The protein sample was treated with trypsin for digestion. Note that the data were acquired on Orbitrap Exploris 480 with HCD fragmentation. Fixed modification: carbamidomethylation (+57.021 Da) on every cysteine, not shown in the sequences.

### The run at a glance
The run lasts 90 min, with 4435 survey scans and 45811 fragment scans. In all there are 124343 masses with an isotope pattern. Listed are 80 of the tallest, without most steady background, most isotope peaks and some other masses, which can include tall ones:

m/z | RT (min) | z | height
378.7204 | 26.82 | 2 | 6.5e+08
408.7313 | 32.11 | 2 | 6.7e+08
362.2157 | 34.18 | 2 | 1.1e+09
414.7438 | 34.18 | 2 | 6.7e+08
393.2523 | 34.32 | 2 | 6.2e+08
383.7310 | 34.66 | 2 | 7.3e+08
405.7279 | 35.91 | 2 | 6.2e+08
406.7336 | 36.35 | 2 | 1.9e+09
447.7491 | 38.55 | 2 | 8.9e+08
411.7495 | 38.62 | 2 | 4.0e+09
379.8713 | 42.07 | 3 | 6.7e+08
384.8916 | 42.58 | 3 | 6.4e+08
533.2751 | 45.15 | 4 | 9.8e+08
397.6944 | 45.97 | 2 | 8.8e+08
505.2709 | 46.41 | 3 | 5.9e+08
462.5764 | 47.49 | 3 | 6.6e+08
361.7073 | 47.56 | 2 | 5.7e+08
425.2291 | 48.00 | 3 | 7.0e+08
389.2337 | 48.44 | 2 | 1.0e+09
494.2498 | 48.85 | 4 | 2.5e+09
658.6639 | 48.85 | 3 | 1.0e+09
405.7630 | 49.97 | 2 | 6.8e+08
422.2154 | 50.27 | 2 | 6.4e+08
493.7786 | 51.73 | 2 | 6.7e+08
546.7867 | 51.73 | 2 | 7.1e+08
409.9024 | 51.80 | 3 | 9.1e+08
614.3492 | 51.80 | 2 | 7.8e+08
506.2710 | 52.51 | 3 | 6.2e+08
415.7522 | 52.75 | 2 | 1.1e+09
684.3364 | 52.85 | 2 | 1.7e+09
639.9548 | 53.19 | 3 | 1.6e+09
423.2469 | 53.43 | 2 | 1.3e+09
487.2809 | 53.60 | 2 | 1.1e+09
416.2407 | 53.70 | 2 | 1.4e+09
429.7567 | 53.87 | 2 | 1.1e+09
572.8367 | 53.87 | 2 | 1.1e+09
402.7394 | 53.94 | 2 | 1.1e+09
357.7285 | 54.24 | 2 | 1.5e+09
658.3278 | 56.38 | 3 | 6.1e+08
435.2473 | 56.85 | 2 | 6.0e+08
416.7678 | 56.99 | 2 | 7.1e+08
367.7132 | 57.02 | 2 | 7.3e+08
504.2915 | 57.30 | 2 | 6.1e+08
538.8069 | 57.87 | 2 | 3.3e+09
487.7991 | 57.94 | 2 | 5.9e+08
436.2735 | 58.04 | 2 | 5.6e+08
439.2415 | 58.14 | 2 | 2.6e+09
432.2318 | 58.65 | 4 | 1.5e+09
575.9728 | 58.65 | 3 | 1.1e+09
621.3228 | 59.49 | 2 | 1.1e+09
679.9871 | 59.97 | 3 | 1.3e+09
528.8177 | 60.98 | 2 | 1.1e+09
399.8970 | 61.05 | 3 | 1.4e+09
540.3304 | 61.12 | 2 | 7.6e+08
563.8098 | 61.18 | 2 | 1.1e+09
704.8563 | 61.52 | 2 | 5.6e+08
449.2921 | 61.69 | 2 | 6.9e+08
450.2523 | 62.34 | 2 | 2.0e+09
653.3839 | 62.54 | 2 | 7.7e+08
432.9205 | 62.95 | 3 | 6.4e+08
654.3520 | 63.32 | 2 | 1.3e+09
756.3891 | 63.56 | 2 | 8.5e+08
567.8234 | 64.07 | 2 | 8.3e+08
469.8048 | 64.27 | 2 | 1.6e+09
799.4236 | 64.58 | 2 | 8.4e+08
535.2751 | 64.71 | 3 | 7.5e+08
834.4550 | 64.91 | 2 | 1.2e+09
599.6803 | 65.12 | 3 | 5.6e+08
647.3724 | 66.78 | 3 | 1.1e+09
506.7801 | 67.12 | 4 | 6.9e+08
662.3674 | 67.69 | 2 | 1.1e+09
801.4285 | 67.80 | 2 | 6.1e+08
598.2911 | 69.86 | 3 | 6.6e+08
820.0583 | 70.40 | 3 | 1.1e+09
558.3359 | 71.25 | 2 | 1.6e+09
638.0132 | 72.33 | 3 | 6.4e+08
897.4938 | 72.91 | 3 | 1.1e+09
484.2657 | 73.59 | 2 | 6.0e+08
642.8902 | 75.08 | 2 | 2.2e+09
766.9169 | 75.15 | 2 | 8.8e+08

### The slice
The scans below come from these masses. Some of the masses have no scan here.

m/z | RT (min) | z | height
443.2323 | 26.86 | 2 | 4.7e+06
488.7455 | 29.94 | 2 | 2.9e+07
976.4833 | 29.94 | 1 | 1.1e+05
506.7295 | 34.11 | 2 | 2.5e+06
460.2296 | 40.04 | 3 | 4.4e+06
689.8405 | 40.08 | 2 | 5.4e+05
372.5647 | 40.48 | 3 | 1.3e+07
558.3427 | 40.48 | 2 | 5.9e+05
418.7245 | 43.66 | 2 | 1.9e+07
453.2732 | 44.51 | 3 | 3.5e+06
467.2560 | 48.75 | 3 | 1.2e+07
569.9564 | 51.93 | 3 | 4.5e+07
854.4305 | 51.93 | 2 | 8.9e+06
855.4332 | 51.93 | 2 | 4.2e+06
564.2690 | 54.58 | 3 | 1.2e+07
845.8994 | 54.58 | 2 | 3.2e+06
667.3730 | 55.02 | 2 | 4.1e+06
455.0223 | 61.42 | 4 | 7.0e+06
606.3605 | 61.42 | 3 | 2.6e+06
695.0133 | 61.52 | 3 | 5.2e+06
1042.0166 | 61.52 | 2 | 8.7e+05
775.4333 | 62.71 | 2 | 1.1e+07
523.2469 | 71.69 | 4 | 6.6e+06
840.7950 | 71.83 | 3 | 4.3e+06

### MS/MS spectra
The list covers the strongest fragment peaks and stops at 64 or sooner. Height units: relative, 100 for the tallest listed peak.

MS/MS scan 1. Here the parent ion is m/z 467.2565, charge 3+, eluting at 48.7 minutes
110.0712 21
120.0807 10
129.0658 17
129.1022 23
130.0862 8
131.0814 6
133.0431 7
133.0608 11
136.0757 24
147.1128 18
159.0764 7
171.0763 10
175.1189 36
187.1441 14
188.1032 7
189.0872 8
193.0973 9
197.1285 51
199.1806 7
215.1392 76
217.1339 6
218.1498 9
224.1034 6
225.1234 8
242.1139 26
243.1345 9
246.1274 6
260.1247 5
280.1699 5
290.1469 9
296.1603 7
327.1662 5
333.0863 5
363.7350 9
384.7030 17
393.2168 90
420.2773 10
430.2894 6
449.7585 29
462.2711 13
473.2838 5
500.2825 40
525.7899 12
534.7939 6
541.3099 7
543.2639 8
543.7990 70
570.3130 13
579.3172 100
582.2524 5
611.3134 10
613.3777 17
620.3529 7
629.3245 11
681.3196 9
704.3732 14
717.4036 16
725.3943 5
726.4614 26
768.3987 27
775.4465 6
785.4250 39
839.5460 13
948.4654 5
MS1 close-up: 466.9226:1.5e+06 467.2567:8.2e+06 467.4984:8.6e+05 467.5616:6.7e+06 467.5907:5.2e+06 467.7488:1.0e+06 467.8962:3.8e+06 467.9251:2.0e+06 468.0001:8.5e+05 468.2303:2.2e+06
Explained peaks: y10²⁺ (579.3172); y6²⁺ (393.2168); a2 (215.1392); y9²⁺ (543.7990); y8²⁺ (500.2825); y6 (785.4250); y1 (175.1189); y7²⁺ (449.7585); y6-NH3 (768.3987); int. AST-H2O (242.1139); y6-NH3²⁺ (384.7030); y10-H2O²⁺ (570.3130); int. ST-H2O (171.0763); int. PEEVR (611.3134); b2 (243.1345); int. ST (189.0872); b2-H2O (225.1234); int. AS (159.0764); b3-H2O (296.1603); y3 (430.2894); int. AS-CO (131.0814); y9-H2O²⁺ (534.7939); int. AST (260.1247); y4²⁺ (280.1699)
ID: EIASTLPEEVRR
Confidence: confident
Could also be: n/a
Probable second peptide in the scan: TDVHEVEEPFAK, 3+, precursor 467.56. Ions: y1 (147.1128); y2 (218.1498); y4 (462.2711); b5 (582.2524); b6 (681.3196); y8 (948.4654)

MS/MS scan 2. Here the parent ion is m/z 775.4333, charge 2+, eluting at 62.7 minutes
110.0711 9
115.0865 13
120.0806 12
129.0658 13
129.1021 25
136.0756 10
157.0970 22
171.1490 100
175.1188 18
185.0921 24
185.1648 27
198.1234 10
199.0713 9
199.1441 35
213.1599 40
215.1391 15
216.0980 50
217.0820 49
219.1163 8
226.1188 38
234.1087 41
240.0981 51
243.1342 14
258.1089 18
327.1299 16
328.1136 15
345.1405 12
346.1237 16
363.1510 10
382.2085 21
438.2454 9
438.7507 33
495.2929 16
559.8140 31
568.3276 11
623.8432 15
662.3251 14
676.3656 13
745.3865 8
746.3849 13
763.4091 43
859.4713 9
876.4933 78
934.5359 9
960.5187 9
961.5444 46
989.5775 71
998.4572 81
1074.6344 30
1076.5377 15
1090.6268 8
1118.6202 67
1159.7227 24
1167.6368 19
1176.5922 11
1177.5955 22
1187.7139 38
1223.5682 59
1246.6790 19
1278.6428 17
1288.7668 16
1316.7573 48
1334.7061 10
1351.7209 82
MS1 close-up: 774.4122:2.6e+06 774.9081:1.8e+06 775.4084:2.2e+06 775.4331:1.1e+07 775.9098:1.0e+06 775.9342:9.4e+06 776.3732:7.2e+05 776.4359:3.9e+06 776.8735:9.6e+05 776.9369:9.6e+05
Explained peaks: a2 (171.1490); y12 (1351.7209); y2-H2O (216.0980); y2-NH3 (217.0820); b12 (1316.7573); b9 (961.5444); y2 (234.1087); b11 (1187.7139); b2 (199.1441); b10 (1074.6344); a11 (1159.7227); y10 (1167.6368); a12 (1288.7668); y3-NH3 (346.1237); y12²⁺ (676.3656); y3-H2O (345.1405); y3 (363.1510); y12-NH3 (1334.7061); int. PSPR (438.2454)
ID: VVPSPRPLDIIEQS
Confidence: probable
Could also be: n/a

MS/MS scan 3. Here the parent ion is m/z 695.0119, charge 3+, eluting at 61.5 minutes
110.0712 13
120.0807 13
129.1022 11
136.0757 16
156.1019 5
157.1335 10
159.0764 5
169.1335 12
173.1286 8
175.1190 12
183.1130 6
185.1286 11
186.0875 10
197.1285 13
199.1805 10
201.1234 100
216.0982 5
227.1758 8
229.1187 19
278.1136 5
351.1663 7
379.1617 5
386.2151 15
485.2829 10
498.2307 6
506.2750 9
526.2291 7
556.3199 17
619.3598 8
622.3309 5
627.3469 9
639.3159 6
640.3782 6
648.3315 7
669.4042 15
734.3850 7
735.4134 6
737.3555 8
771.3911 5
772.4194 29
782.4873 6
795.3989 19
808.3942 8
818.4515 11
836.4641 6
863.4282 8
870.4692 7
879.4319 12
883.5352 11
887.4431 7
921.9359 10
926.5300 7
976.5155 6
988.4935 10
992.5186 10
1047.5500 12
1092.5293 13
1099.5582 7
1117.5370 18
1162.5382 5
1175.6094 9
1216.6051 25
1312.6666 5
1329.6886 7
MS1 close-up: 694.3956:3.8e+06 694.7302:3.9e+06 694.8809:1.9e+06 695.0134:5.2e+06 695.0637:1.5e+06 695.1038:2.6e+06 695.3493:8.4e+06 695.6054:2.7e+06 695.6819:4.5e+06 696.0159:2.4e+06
Explained peaks: a2 (201.1234); y7 (772.4194); y11 (1216.6051); b2 (229.1187); y10 (1117.5370); immonium Y (136.0757); immonium F (120.0807); y1-H2O (129.1022); y9 (988.4935); y12 (1329.6886); y8 (887.4431); int. TGG (216.0982); int. TGGY (379.1617); int. GGY (278.1136); y12-NH3 (1312.6666)
ID: DITGGYFIVETDPEEAAKK
Confidence: probable
Could also be: n/a
Probable second peptide in the scan: RIEQLTETQVTLIAVGPGR, 3+, precursor 694.40. Ions: y1 (175.1190); y4 (386.2151); y5 (485.2829); y6 (556.3199); b5 (640.3782); y7 (669.4042); y8 (782.4873); b7 (870.4692); y9 (883.5352)

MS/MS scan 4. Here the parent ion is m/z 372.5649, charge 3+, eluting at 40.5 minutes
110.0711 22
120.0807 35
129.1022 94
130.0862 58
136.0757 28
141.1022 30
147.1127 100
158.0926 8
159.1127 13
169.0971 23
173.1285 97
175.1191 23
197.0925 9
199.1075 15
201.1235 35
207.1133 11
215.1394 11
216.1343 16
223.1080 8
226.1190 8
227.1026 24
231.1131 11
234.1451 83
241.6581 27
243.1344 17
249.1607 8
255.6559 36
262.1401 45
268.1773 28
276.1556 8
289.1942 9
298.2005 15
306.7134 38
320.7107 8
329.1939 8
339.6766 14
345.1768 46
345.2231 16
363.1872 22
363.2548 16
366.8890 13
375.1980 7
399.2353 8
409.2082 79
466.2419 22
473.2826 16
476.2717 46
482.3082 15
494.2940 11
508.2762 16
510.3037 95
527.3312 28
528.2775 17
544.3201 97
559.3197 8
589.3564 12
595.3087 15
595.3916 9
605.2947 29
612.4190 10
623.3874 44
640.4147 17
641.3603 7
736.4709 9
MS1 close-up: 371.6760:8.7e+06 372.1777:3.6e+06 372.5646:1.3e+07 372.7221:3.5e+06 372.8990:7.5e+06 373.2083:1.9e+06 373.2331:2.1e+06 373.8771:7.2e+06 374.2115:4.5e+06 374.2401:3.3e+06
Explained peaks: y1 (147.1127); b4-NH3 (510.3037); y1-H2O (129.1022); y2 (234.1451); y1-NH3 (130.0862); y3-H2O (345.1768); y4 (476.2717); b5-NH3 (623.3874); b4-NH3²⁺ (255.6559); b4 (527.3312); b2-NH3 (268.1773); y3 (363.1872); b5 (640.4147); y2-H2O (216.1343); prec-NH3³⁺ (366.8890); y5 (589.3564); y8²⁺ (494.2940); a5 (612.4190); b6-NH3 (736.4709); int. RIE (399.2353); b5²⁺ (320.7107)
ID: KRIEILESK
Confidence: confident
Could also be: n/a

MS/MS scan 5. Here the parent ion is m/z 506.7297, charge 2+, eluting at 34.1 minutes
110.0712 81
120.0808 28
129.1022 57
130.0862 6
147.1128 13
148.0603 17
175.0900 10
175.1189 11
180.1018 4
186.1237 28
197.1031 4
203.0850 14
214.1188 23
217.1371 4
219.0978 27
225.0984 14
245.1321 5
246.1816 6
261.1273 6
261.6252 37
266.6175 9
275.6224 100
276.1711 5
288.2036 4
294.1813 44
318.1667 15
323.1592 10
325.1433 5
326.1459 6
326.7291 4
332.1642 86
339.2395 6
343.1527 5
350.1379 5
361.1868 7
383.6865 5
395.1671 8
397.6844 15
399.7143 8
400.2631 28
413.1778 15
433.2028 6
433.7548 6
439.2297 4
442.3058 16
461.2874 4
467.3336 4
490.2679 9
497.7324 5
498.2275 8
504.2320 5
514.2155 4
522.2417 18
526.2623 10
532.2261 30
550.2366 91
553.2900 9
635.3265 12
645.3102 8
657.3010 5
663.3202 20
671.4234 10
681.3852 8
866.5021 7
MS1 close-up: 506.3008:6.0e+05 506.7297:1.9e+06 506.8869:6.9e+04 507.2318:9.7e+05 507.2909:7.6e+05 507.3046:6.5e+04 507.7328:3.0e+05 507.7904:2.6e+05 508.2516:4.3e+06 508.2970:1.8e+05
Explained peaks: b5²⁺ (275.6224); b5 (550.2366); b6²⁺ (332.1642); immonium H (110.0712); b5-H2O (532.2261); y2 (219.0978); b6 (663.3202); a5 (522.2417); y1 (148.0603); b4 (413.1778); b7²⁺ (397.6844); b2 (225.0984); int. MA (203.0850); a6 (635.3265); int. MA-CO (175.0900); b6-H2O²⁺ (323.1592); b5-H2O²⁺ (266.6175); b4-H2O (395.1671); b6-H2O (645.3102); b8²⁺ (433.2028); b3 (326.1459); int. LM (245.1321); y3 (350.1379); int. LM-CO (217.1371); int. TSHL (439.2297); a2 (197.1031)
ID: HSTSHLMAE
Confidence: confident
Could also be: n/a

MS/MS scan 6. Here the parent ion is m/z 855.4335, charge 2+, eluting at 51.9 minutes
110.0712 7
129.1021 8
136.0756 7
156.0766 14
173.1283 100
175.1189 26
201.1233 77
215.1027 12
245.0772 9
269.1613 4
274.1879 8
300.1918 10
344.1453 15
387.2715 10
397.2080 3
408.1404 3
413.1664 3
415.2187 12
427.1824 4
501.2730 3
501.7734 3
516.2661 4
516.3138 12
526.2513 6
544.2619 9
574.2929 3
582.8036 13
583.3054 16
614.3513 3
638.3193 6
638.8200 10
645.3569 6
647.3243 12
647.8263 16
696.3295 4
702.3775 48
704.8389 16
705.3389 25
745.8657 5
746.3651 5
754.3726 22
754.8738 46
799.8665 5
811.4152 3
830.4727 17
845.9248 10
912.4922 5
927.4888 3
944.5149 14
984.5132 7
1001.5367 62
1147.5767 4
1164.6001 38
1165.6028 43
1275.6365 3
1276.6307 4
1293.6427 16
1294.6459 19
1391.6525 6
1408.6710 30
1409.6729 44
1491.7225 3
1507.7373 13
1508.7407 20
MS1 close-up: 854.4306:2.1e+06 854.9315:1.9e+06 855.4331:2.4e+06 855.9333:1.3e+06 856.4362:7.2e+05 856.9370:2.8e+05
Explained peaks: a2 (173.1283); b2 (201.1233); y9 (1001.5367); y6 (702.3775); y13²⁺ iso1 (754.8738); y12 iso1 (1409.6729); y10 iso1 (1165.6028); y10 (1164.6001); y12 (1408.6710); y1 (175.1189); y12²⁺ iso1 (705.3389); y13²⁺ (754.3726); y13 iso1 (1508.7407); y11 iso1 (1294.6459); y7 (830.4727); y12²⁺ (704.8389); y11²⁺ iso1 (647.8263); y10²⁺ iso1 (583.3054); y11 (1293.6427); int. VDE (344.1453); y8 (944.5149); y10²⁺ (582.8036); y13 (1507.7373); b4 (415.2187); y11²⁺ (647.3243); int. VD (215.1027); y4 (516.3138); y3 (387.2715); prec-NH3²⁺ (845.9248); b3 (300.1918); y11-H2O²⁺ iso1 (638.8200); b5 (544.2619); int. DE (245.0772); y2 (274.1879); immonium Y (136.0756); y9-NH3 (984.5132); y5 (645.3569); y11-H2O²⁺ (638.3193); y12-NH3 (1391.6525); b5-H2O (526.2513); y13-NH3²⁺ iso1 (746.3651); y13-NH3²⁺ (745.8657); y11-H2O iso1 (1276.6307); a5 (516.2661); y10-NH3 (1147.5767); y12-NH3²⁺ (696.3295); y9²⁺ iso1 (501.7734); y9²⁺ (501.2730); y11-H2O (1275.6365); y10-NH3²⁺ (574.2929); int. DEY (408.1404); y8-NH3 (927.4888); b4-H2O (397.2080)
ID: SIVDEYGNKGEEIVR via the M+2 peak
Confidence: confident
Could also be: n/a

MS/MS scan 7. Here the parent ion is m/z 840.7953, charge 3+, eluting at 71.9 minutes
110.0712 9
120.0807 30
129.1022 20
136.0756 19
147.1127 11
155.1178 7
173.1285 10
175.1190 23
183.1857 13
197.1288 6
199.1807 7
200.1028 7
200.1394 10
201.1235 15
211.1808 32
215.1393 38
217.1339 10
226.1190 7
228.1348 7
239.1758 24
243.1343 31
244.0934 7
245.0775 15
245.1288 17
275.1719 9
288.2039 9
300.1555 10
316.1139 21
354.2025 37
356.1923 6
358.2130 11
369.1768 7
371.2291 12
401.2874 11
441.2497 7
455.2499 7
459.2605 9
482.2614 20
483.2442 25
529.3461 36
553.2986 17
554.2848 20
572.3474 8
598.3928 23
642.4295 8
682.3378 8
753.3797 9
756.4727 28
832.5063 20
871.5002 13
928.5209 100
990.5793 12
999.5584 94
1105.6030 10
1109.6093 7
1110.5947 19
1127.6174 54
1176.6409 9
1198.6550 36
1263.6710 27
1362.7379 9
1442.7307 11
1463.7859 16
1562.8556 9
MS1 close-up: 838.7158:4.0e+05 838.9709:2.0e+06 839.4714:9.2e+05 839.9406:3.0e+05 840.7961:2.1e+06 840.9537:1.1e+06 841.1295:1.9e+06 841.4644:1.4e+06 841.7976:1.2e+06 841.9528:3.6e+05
Explained peaks: a2 (215.1393); b2 (243.1343); immonium F (120.0807); y13 (1263.6710); y6 (598.3928); y1-H2O (129.1022); y8 (832.5063); y11²⁺ (553.2986); y15 (1463.7859); y10 (990.5793); y4-NH3 (371.2291); y1 (147.1127); int. PFI (358.2130); b3 (300.1555); y11 (1105.6030); y14 (1362.7379); y3 (275.1719); immonium H (110.0712); y12 (1176.6409); y16 (1562.8556); int. PFIT (459.2605); int. PFITL (572.3474); int. ADG (244.0934); b4-H2O (369.1768)
ID: IEGSPFITLVTVSADGTPHPIIAGK
Confidence: confident
Could also be: n/a

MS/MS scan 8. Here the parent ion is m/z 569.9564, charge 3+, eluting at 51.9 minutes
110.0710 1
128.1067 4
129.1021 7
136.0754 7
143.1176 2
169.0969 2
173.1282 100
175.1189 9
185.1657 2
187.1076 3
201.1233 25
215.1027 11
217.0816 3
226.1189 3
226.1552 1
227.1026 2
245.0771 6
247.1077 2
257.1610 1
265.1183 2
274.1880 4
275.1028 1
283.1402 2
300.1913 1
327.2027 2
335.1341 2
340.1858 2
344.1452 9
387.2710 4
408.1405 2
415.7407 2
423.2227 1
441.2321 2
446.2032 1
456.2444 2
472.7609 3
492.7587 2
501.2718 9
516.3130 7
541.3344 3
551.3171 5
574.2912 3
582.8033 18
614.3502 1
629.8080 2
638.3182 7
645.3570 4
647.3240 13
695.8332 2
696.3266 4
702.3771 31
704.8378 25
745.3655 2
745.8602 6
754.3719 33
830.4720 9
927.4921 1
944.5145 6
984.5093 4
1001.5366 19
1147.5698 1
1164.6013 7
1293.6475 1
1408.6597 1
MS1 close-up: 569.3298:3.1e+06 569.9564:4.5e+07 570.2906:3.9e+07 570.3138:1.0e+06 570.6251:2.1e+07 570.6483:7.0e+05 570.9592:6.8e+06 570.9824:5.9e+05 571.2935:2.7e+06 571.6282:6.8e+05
Explained peaks: a2 (173.1282); y13²⁺ (754.3719); y6 (702.3771); y12²⁺ (704.8378); b2 (201.1233); y9 (1001.5366); y10²⁺ (582.8033); y11²⁺ (647.3240); int. VD (215.1027); y7 (830.4720); y9²⁺ (501.2718); y1 (175.1189); int. VDE (344.1452); immonium Y (136.0754); y11-H2O²⁺ (638.3182); y10 (1164.6013); y4 (516.3130); y8 (944.5145); int. DE (245.0771); y13-NH3²⁺ (745.8602); y12-NH3²⁺ (696.3266); y3 (387.2710); y2 (274.1880); y9-NH3 (984.5093); y5 (645.3570); int. VD-CO (187.1076); y10-NH3²⁺ (574.2912); int. DE-CO (217.0816); y8²⁺ (472.7609); y7²⁺ (415.7407); y9-NH3²⁺ (492.7587); y13-H2O²⁺ (745.3655); int. DEY (408.1405); int. YGN (335.1341); y12-H2O²⁺ (695.8332); y11 (1293.6475); y8-NH3 (927.4921); y2-NH3 (257.1610); y12 (1408.6597); y10-NH3 (1147.5698); b3 (300.1913)
ID: SIVDEYGNKGEEIVR
Confidence: confident
Could also be: n/a

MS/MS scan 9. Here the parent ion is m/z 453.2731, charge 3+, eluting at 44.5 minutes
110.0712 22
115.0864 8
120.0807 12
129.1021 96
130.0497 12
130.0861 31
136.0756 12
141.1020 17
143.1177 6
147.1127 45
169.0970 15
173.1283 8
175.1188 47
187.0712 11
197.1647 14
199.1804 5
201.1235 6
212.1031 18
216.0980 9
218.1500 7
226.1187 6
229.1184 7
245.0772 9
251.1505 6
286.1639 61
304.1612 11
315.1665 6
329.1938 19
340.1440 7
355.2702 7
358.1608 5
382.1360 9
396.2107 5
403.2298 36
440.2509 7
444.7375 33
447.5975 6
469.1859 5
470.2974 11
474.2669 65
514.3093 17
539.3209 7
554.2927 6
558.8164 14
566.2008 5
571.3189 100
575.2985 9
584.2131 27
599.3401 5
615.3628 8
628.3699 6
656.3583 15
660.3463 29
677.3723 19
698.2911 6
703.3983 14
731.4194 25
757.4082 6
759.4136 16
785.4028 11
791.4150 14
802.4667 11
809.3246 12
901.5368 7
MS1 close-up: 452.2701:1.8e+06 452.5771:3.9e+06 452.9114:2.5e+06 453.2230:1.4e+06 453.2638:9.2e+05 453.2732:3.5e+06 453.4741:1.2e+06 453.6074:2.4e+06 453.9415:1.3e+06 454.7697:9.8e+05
Explained peaks: y1-H2O (129.1021); y1 (147.1127); y1-NH3 (130.0861); y6 (703.3983); y10²⁺ (558.8164); y7 (802.4667); y5 (575.2985); y11²⁺ (615.3628); y2 (218.1500); y8 (901.5368); b4-NH3 (440.2509); b5-NH3 (539.3209); y2-NH3 (201.1235); prec-NH3³⁺ (447.5975)
ID: KISQVVKDELAK
Confidence: confident
Could also be: n/a
Probable second peptide in the scan: KILDEGEPAVER, 3+, precursor 452.58. Ions: y1 (175.1188); y2 (304.1612); b3 (355.2702); y3 (403.2298); b4 (470.2974); y4 (474.2669); y5 (571.3189); b5 (599.3401); b6 (656.3583); b7 (785.4028)

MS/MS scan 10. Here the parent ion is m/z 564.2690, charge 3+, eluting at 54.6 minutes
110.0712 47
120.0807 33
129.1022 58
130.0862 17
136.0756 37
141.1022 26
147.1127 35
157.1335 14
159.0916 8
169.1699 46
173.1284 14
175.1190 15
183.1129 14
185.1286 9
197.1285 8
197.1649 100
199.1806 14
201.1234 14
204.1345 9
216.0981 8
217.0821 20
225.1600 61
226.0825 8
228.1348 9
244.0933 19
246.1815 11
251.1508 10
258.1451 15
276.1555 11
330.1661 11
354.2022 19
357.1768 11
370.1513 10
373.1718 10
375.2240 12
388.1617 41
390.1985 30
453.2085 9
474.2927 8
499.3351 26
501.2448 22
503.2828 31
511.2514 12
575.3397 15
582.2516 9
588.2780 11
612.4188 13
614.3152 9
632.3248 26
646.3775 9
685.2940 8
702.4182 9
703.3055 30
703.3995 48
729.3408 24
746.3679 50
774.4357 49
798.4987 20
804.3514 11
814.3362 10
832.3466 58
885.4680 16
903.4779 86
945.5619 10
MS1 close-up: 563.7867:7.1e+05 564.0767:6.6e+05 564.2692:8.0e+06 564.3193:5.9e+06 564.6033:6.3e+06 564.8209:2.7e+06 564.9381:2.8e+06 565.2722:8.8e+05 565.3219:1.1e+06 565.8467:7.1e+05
Explained peaks: b7 (832.3466); y1-H2O (129.1022); y6 (746.3679); immonium H (110.0712); b3 (388.1617); immonium Y (136.0756); y1 (147.1127); y4 (503.2828); y3 (390.1985); b6 (703.3055); y5 (632.3248); y6-NH3 (729.3408); b4 (501.2448); y1-NH3 (130.0862); y2-H2O (258.1451); y2 (276.1555); a7 (804.3514); int. ELN (357.1768); b5 (588.2780); y3-NH3 (373.1718); b3-H2O (370.1513); b7-H2O (814.3362); y5-H2O (614.3152); int. HLSD (453.2085); b6-H2O (685.2940)
ID: SYHLSDELNELNEK
Confidence: confident
Could also be: n/a

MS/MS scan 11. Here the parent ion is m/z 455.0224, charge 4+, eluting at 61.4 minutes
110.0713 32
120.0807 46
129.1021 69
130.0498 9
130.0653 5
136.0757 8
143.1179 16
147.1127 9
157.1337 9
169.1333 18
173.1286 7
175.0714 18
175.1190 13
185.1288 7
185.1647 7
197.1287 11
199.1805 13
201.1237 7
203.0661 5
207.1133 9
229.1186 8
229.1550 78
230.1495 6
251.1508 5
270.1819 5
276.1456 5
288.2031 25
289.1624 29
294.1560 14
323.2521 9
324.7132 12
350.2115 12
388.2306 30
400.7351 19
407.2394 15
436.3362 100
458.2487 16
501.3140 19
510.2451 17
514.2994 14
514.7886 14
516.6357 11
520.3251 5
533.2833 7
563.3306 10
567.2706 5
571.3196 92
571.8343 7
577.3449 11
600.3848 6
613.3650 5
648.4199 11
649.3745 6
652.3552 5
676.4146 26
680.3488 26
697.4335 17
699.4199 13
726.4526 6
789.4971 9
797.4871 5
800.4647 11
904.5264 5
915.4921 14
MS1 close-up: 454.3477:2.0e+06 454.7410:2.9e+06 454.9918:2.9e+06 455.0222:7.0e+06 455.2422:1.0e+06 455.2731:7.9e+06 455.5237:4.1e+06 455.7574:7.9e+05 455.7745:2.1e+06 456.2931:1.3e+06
Explained peaks: y5 (571.3196); immonium H (110.0713); b7 (676.4146); y2 (288.2031); y7²⁺ (400.7351); a2 (143.1179); y8²⁺ (458.2487); b4 (407.2394); y4 (514.2994); y8 (915.4921); y9²⁺ (514.7886); int. GVH (294.1560); y1 (175.1190); y6 (699.4199); y6²⁺ (350.2115); y14³⁺ (516.6357); y7 (800.4647); a7 (648.4199); b6 (577.3449); b8 (789.4971); y12²⁺ (649.3745); b5 (520.3251); b3 (270.1819)
ID: LGVHLGVLLDTKGPEIR
Confidence: confident
Could also be: n/a

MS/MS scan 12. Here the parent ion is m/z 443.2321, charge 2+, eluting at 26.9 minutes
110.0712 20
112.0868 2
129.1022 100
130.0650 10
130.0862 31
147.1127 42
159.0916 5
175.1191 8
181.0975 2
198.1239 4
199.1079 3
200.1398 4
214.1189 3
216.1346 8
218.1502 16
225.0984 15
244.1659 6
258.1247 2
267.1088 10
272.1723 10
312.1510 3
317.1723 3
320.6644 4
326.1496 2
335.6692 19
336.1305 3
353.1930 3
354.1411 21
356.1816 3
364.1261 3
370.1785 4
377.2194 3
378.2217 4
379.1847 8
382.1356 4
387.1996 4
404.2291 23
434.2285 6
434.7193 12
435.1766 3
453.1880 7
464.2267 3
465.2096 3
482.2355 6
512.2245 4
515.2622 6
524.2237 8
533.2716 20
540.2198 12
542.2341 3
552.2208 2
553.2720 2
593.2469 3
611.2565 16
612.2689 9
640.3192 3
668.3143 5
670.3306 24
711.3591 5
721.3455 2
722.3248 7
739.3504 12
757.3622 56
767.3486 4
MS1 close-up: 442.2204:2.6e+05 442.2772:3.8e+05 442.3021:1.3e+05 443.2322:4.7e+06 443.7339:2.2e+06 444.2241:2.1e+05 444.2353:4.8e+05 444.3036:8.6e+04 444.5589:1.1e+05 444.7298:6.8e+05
Explained peaks: y1-H2O (129.1022); y6 (757.3622); y1 (147.1127); y1-NH3 (130.0862); y5 (670.3306); y3 (404.2291); int. SHE (354.1411); immonium H (110.0712); y4 (533.2716); y5²⁺ (335.6692); y2 (218.1502); int. SH (225.0984); b6 (739.3504); prec-NH3²⁺ (434.7193); int. SHEW (540.2198); int. HE (267.1088); y6²⁺ (379.1847); b2 (216.1346); int. HEWA (524.2237); int. HEW (453.1880); b6-NH3 (722.3248); prec-H2O²⁺ (434.2285); y4-H2O (515.2622); b4 (482.2355); immonium W (159.0916); b5 (668.3143); a6 (711.3591); y3-NH3 (387.1996); b2-H2O (198.1239); y2-H2O (200.1398); b6²⁺ (370.1785); int. HEW-H2O (435.1766); b4-NH3 (465.2096); b3 (353.1930); a5 (640.3192); b2-NH3 (199.1079); int. SHE-H2O (336.1305); b4-H2O (464.2267); b6-H2O (721.3455); b5-NH3²⁺ (326.1496); int. WA (258.1247)
ID: KSHEWAK
Confidence: confident
Could also be: n/a

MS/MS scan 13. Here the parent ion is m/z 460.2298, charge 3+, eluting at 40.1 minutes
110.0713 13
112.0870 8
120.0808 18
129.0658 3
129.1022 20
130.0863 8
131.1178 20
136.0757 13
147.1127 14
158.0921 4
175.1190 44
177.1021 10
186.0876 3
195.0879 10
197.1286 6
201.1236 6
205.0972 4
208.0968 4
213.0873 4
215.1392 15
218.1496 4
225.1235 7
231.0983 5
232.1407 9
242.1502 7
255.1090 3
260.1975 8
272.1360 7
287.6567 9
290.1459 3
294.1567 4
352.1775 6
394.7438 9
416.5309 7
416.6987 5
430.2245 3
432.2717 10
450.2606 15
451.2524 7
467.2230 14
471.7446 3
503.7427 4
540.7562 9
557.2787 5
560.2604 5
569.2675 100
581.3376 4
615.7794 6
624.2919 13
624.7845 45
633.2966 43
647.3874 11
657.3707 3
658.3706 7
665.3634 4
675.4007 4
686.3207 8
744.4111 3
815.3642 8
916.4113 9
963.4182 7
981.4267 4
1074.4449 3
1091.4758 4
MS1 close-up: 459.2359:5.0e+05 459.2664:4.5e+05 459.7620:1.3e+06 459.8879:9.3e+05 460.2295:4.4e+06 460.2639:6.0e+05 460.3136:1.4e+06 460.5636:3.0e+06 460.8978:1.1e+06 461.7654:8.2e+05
Explained peaks: y9²⁺ (569.2675); y10-NH3²⁺ (624.7845); y1 (175.1190); y10²⁺ (633.2966); immonium F (120.0808); y7²⁺ (467.2230); y10-H2O²⁺ (624.2919); int. GF-CO (177.1021); y8²⁺ (540.7562); b8-NH3 (916.4113); y4²⁺ (287.6567); y6-NH3 (815.3642); y5-NH3 (686.3207); immonium R-NH3 (112.0870); y2-H2O (272.1360); b2-NH3 (225.1235); b2 (242.1502); y5²⁺ (352.1775); y4-NH3 (557.2787); y6²⁺ (416.6987); int. TE (231.0983); y9-H2O²⁺ (560.2604); int. GF (205.0972); int. TE-H2O (213.0873); y1-NH3 (158.0921); y2 (290.1459); int. QG (186.0876)
ID: IQGFTEEQRDR
Confidence: confident
Could also be: n/a

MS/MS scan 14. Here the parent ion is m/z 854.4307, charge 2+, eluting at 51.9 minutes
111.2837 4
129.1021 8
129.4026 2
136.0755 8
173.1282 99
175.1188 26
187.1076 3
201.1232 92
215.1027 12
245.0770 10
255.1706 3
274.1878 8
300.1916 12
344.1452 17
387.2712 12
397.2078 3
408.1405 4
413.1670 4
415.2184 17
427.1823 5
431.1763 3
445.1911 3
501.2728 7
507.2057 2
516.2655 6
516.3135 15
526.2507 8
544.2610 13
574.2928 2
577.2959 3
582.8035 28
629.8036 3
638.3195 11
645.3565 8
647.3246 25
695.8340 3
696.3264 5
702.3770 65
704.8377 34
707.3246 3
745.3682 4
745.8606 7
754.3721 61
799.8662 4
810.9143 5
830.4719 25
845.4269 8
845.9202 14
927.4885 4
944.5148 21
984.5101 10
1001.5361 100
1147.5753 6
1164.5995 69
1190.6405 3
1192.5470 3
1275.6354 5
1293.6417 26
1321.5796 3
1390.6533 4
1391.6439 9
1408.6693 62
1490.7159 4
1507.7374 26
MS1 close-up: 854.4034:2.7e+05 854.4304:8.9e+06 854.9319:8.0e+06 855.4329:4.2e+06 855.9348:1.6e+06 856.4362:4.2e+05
The same neutral mass as scan 8, in a different charge state and at about the same time. Recurring here: that scan's y9²⁺, y10, y10²⁺, y11, y11²⁺, y12, y12²⁺ and y13²⁺.
Explained peaks: y9 (1001.5361); a2 (173.1282); b2 (201.1232); y10 (1164.5995); y6 (702.3770); y12 (1408.6693); y13²⁺ (754.3721); y12²⁺ (704.8377); y10²⁺ (582.8035); y13 (1507.7374); y11 (1293.6417); y1 (175.1188); y11²⁺ (647.3246); y7 (830.4719); y8 (944.5148); b4 (415.2184); int. VDE (344.1452); y4 (516.3135); prec-NH3²⁺ (845.9202); b5 (544.2610); int. VD (215.1027); b3 (300.1916); y3 (387.2712); y11-H2O²⁺ (638.3195); int. DE (245.0770); y9-NH3 (984.5101); y12-NH3 (1391.6439); prec-H2O²⁺ (845.4269); b5-H2O (526.2507); y2 (274.1878); y5 (645.3565); immonium Y (136.0755); y13-NH3²⁺ (745.8606); y9²⁺ (501.2728); y10-NH3 (1147.5753); a5 (516.2655); y11-H2O (1275.6354); y12-NH3²⁺ (696.3264); y14²⁺ (810.9143); y13-NH3 (1490.7159); int. DEY (408.1405); y12-H2O (1390.6533); y13-H2O²⁺ (745.3682); y8-NH3 (927.4885); b4-H2O (397.2078); y12-H2O²⁺ (695.8340); int. VD-CO (187.1076); b11 (1192.5470); b12 (1321.5796); b6 (707.3246); y10-NH3²⁺ (574.2928); int. VDEY (507.2057)
ID: SIVDEYGNKGEEIVR
Confidence: confident
Could also be: n/a

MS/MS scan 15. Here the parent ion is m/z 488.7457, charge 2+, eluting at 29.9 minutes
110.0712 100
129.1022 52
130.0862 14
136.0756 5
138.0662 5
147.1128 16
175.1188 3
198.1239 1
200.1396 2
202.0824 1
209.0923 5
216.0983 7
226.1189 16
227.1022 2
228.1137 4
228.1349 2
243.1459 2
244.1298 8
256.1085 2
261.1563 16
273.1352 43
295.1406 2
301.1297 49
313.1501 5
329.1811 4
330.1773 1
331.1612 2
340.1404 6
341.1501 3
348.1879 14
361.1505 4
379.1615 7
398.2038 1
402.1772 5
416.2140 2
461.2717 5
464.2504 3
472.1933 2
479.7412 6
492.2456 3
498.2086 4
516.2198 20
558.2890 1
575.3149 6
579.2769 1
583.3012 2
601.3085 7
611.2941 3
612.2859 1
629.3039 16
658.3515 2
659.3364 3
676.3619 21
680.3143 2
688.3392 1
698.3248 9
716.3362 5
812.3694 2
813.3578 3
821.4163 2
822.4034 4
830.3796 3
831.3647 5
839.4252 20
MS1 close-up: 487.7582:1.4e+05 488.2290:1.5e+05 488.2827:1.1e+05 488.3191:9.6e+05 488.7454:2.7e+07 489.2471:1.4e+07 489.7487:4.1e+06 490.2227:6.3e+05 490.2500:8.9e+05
Explained peaks: immonium H (110.0712); y1-H2O (129.1022); b2 (301.1297); a2 (273.1352); y6 (676.3619); b4 (516.2198); y7 (839.4252); b5 (629.3039); y1 (147.1128); y2 (261.1563); y1-NH3 (130.0862); y3 (348.1879); b6-H2O (698.3248); y2-NH3 (244.1298); a5 (601.3085); int. TN (216.0983); int. YTN (379.1615); prec-H2O²⁺ (479.7412); y5 (575.3149); b3 (402.1772); b6 (716.3362); y4 (461.2717); immonium Y (136.0756); y7-NH3 (822.4034); int. TNL (329.1811); b4-H2O (498.2086); int. YTN-H2O (361.1505); b7-NH3 (813.3578); b5-H2O (611.2941); y6-NH3 (659.3364); b7 (830.3796); int. YTNL (492.2456); int. NL-CO (200.1396); y6-H2O (658.3515); y3-NH3 (331.1612); y7-H2O (821.4163); int. TNLS (416.2140); int. NL (228.1349); b7-H2O (812.3694); y2-H2O (243.1459); int. SN (202.0824); y3-H2O (330.1773); y5-NH3 (558.2890); a6 (688.3392)
ID: HYTNLSNK
Confidence: confident
Could also be: n/a

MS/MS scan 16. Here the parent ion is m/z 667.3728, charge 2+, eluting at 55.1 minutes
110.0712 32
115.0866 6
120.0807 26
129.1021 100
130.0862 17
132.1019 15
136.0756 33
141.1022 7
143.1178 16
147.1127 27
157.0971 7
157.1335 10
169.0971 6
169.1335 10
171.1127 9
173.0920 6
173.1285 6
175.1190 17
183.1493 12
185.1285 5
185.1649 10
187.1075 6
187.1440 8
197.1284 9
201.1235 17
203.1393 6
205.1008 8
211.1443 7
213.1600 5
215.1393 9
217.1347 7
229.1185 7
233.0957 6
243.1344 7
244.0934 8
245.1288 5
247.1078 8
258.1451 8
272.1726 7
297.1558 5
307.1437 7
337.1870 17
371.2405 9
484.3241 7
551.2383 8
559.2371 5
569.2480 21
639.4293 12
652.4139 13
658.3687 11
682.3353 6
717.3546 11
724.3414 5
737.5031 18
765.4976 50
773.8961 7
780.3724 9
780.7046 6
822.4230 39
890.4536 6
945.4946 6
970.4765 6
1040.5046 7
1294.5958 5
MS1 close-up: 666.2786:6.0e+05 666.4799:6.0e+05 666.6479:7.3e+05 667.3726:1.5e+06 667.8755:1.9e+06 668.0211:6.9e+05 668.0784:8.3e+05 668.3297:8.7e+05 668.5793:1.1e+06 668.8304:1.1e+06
Explained peaks: none made
ID: no confident match

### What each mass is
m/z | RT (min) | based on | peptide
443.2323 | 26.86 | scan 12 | KSHEWAK
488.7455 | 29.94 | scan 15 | HYTNLSNK
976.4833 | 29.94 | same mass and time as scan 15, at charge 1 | HYTNLSNK
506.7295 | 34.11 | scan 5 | HSTSHLMAE
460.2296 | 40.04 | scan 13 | IQGFTEEQRDR
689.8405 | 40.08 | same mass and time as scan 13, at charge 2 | IQGFTEEQRDR
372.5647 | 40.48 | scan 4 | KRIEILESK
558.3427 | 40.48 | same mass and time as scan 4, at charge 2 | KRIEILESK
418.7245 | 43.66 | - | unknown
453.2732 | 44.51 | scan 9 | KISQVVKDELAK
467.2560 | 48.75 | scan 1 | EIASTLPEEVRR
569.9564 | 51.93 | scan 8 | SIVDEYGNKGEEIVR
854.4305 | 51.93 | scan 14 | SIVDEYGNKGEEIVR
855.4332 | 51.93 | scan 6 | SIVDEYGNKGEEIVR via the M+2 peak
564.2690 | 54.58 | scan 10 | SYHLSDELNELNEK
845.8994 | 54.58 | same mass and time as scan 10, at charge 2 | SYHLSDELNELNEK
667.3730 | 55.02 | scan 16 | unknown
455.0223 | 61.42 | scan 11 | LGVHLGVLLDTKGPEIR
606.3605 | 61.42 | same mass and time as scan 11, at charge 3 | LGVHLGVLLDTKGPEIR
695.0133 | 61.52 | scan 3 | DITGGYFIVETDPEEAAKK
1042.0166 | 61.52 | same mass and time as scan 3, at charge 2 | DITGGYFIVETDPEEAAKK
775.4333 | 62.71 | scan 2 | VVPSPRPLDIIEQS
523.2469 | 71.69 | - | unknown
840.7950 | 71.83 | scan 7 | IEGSPFITLVTVSADGTPHPIIAGK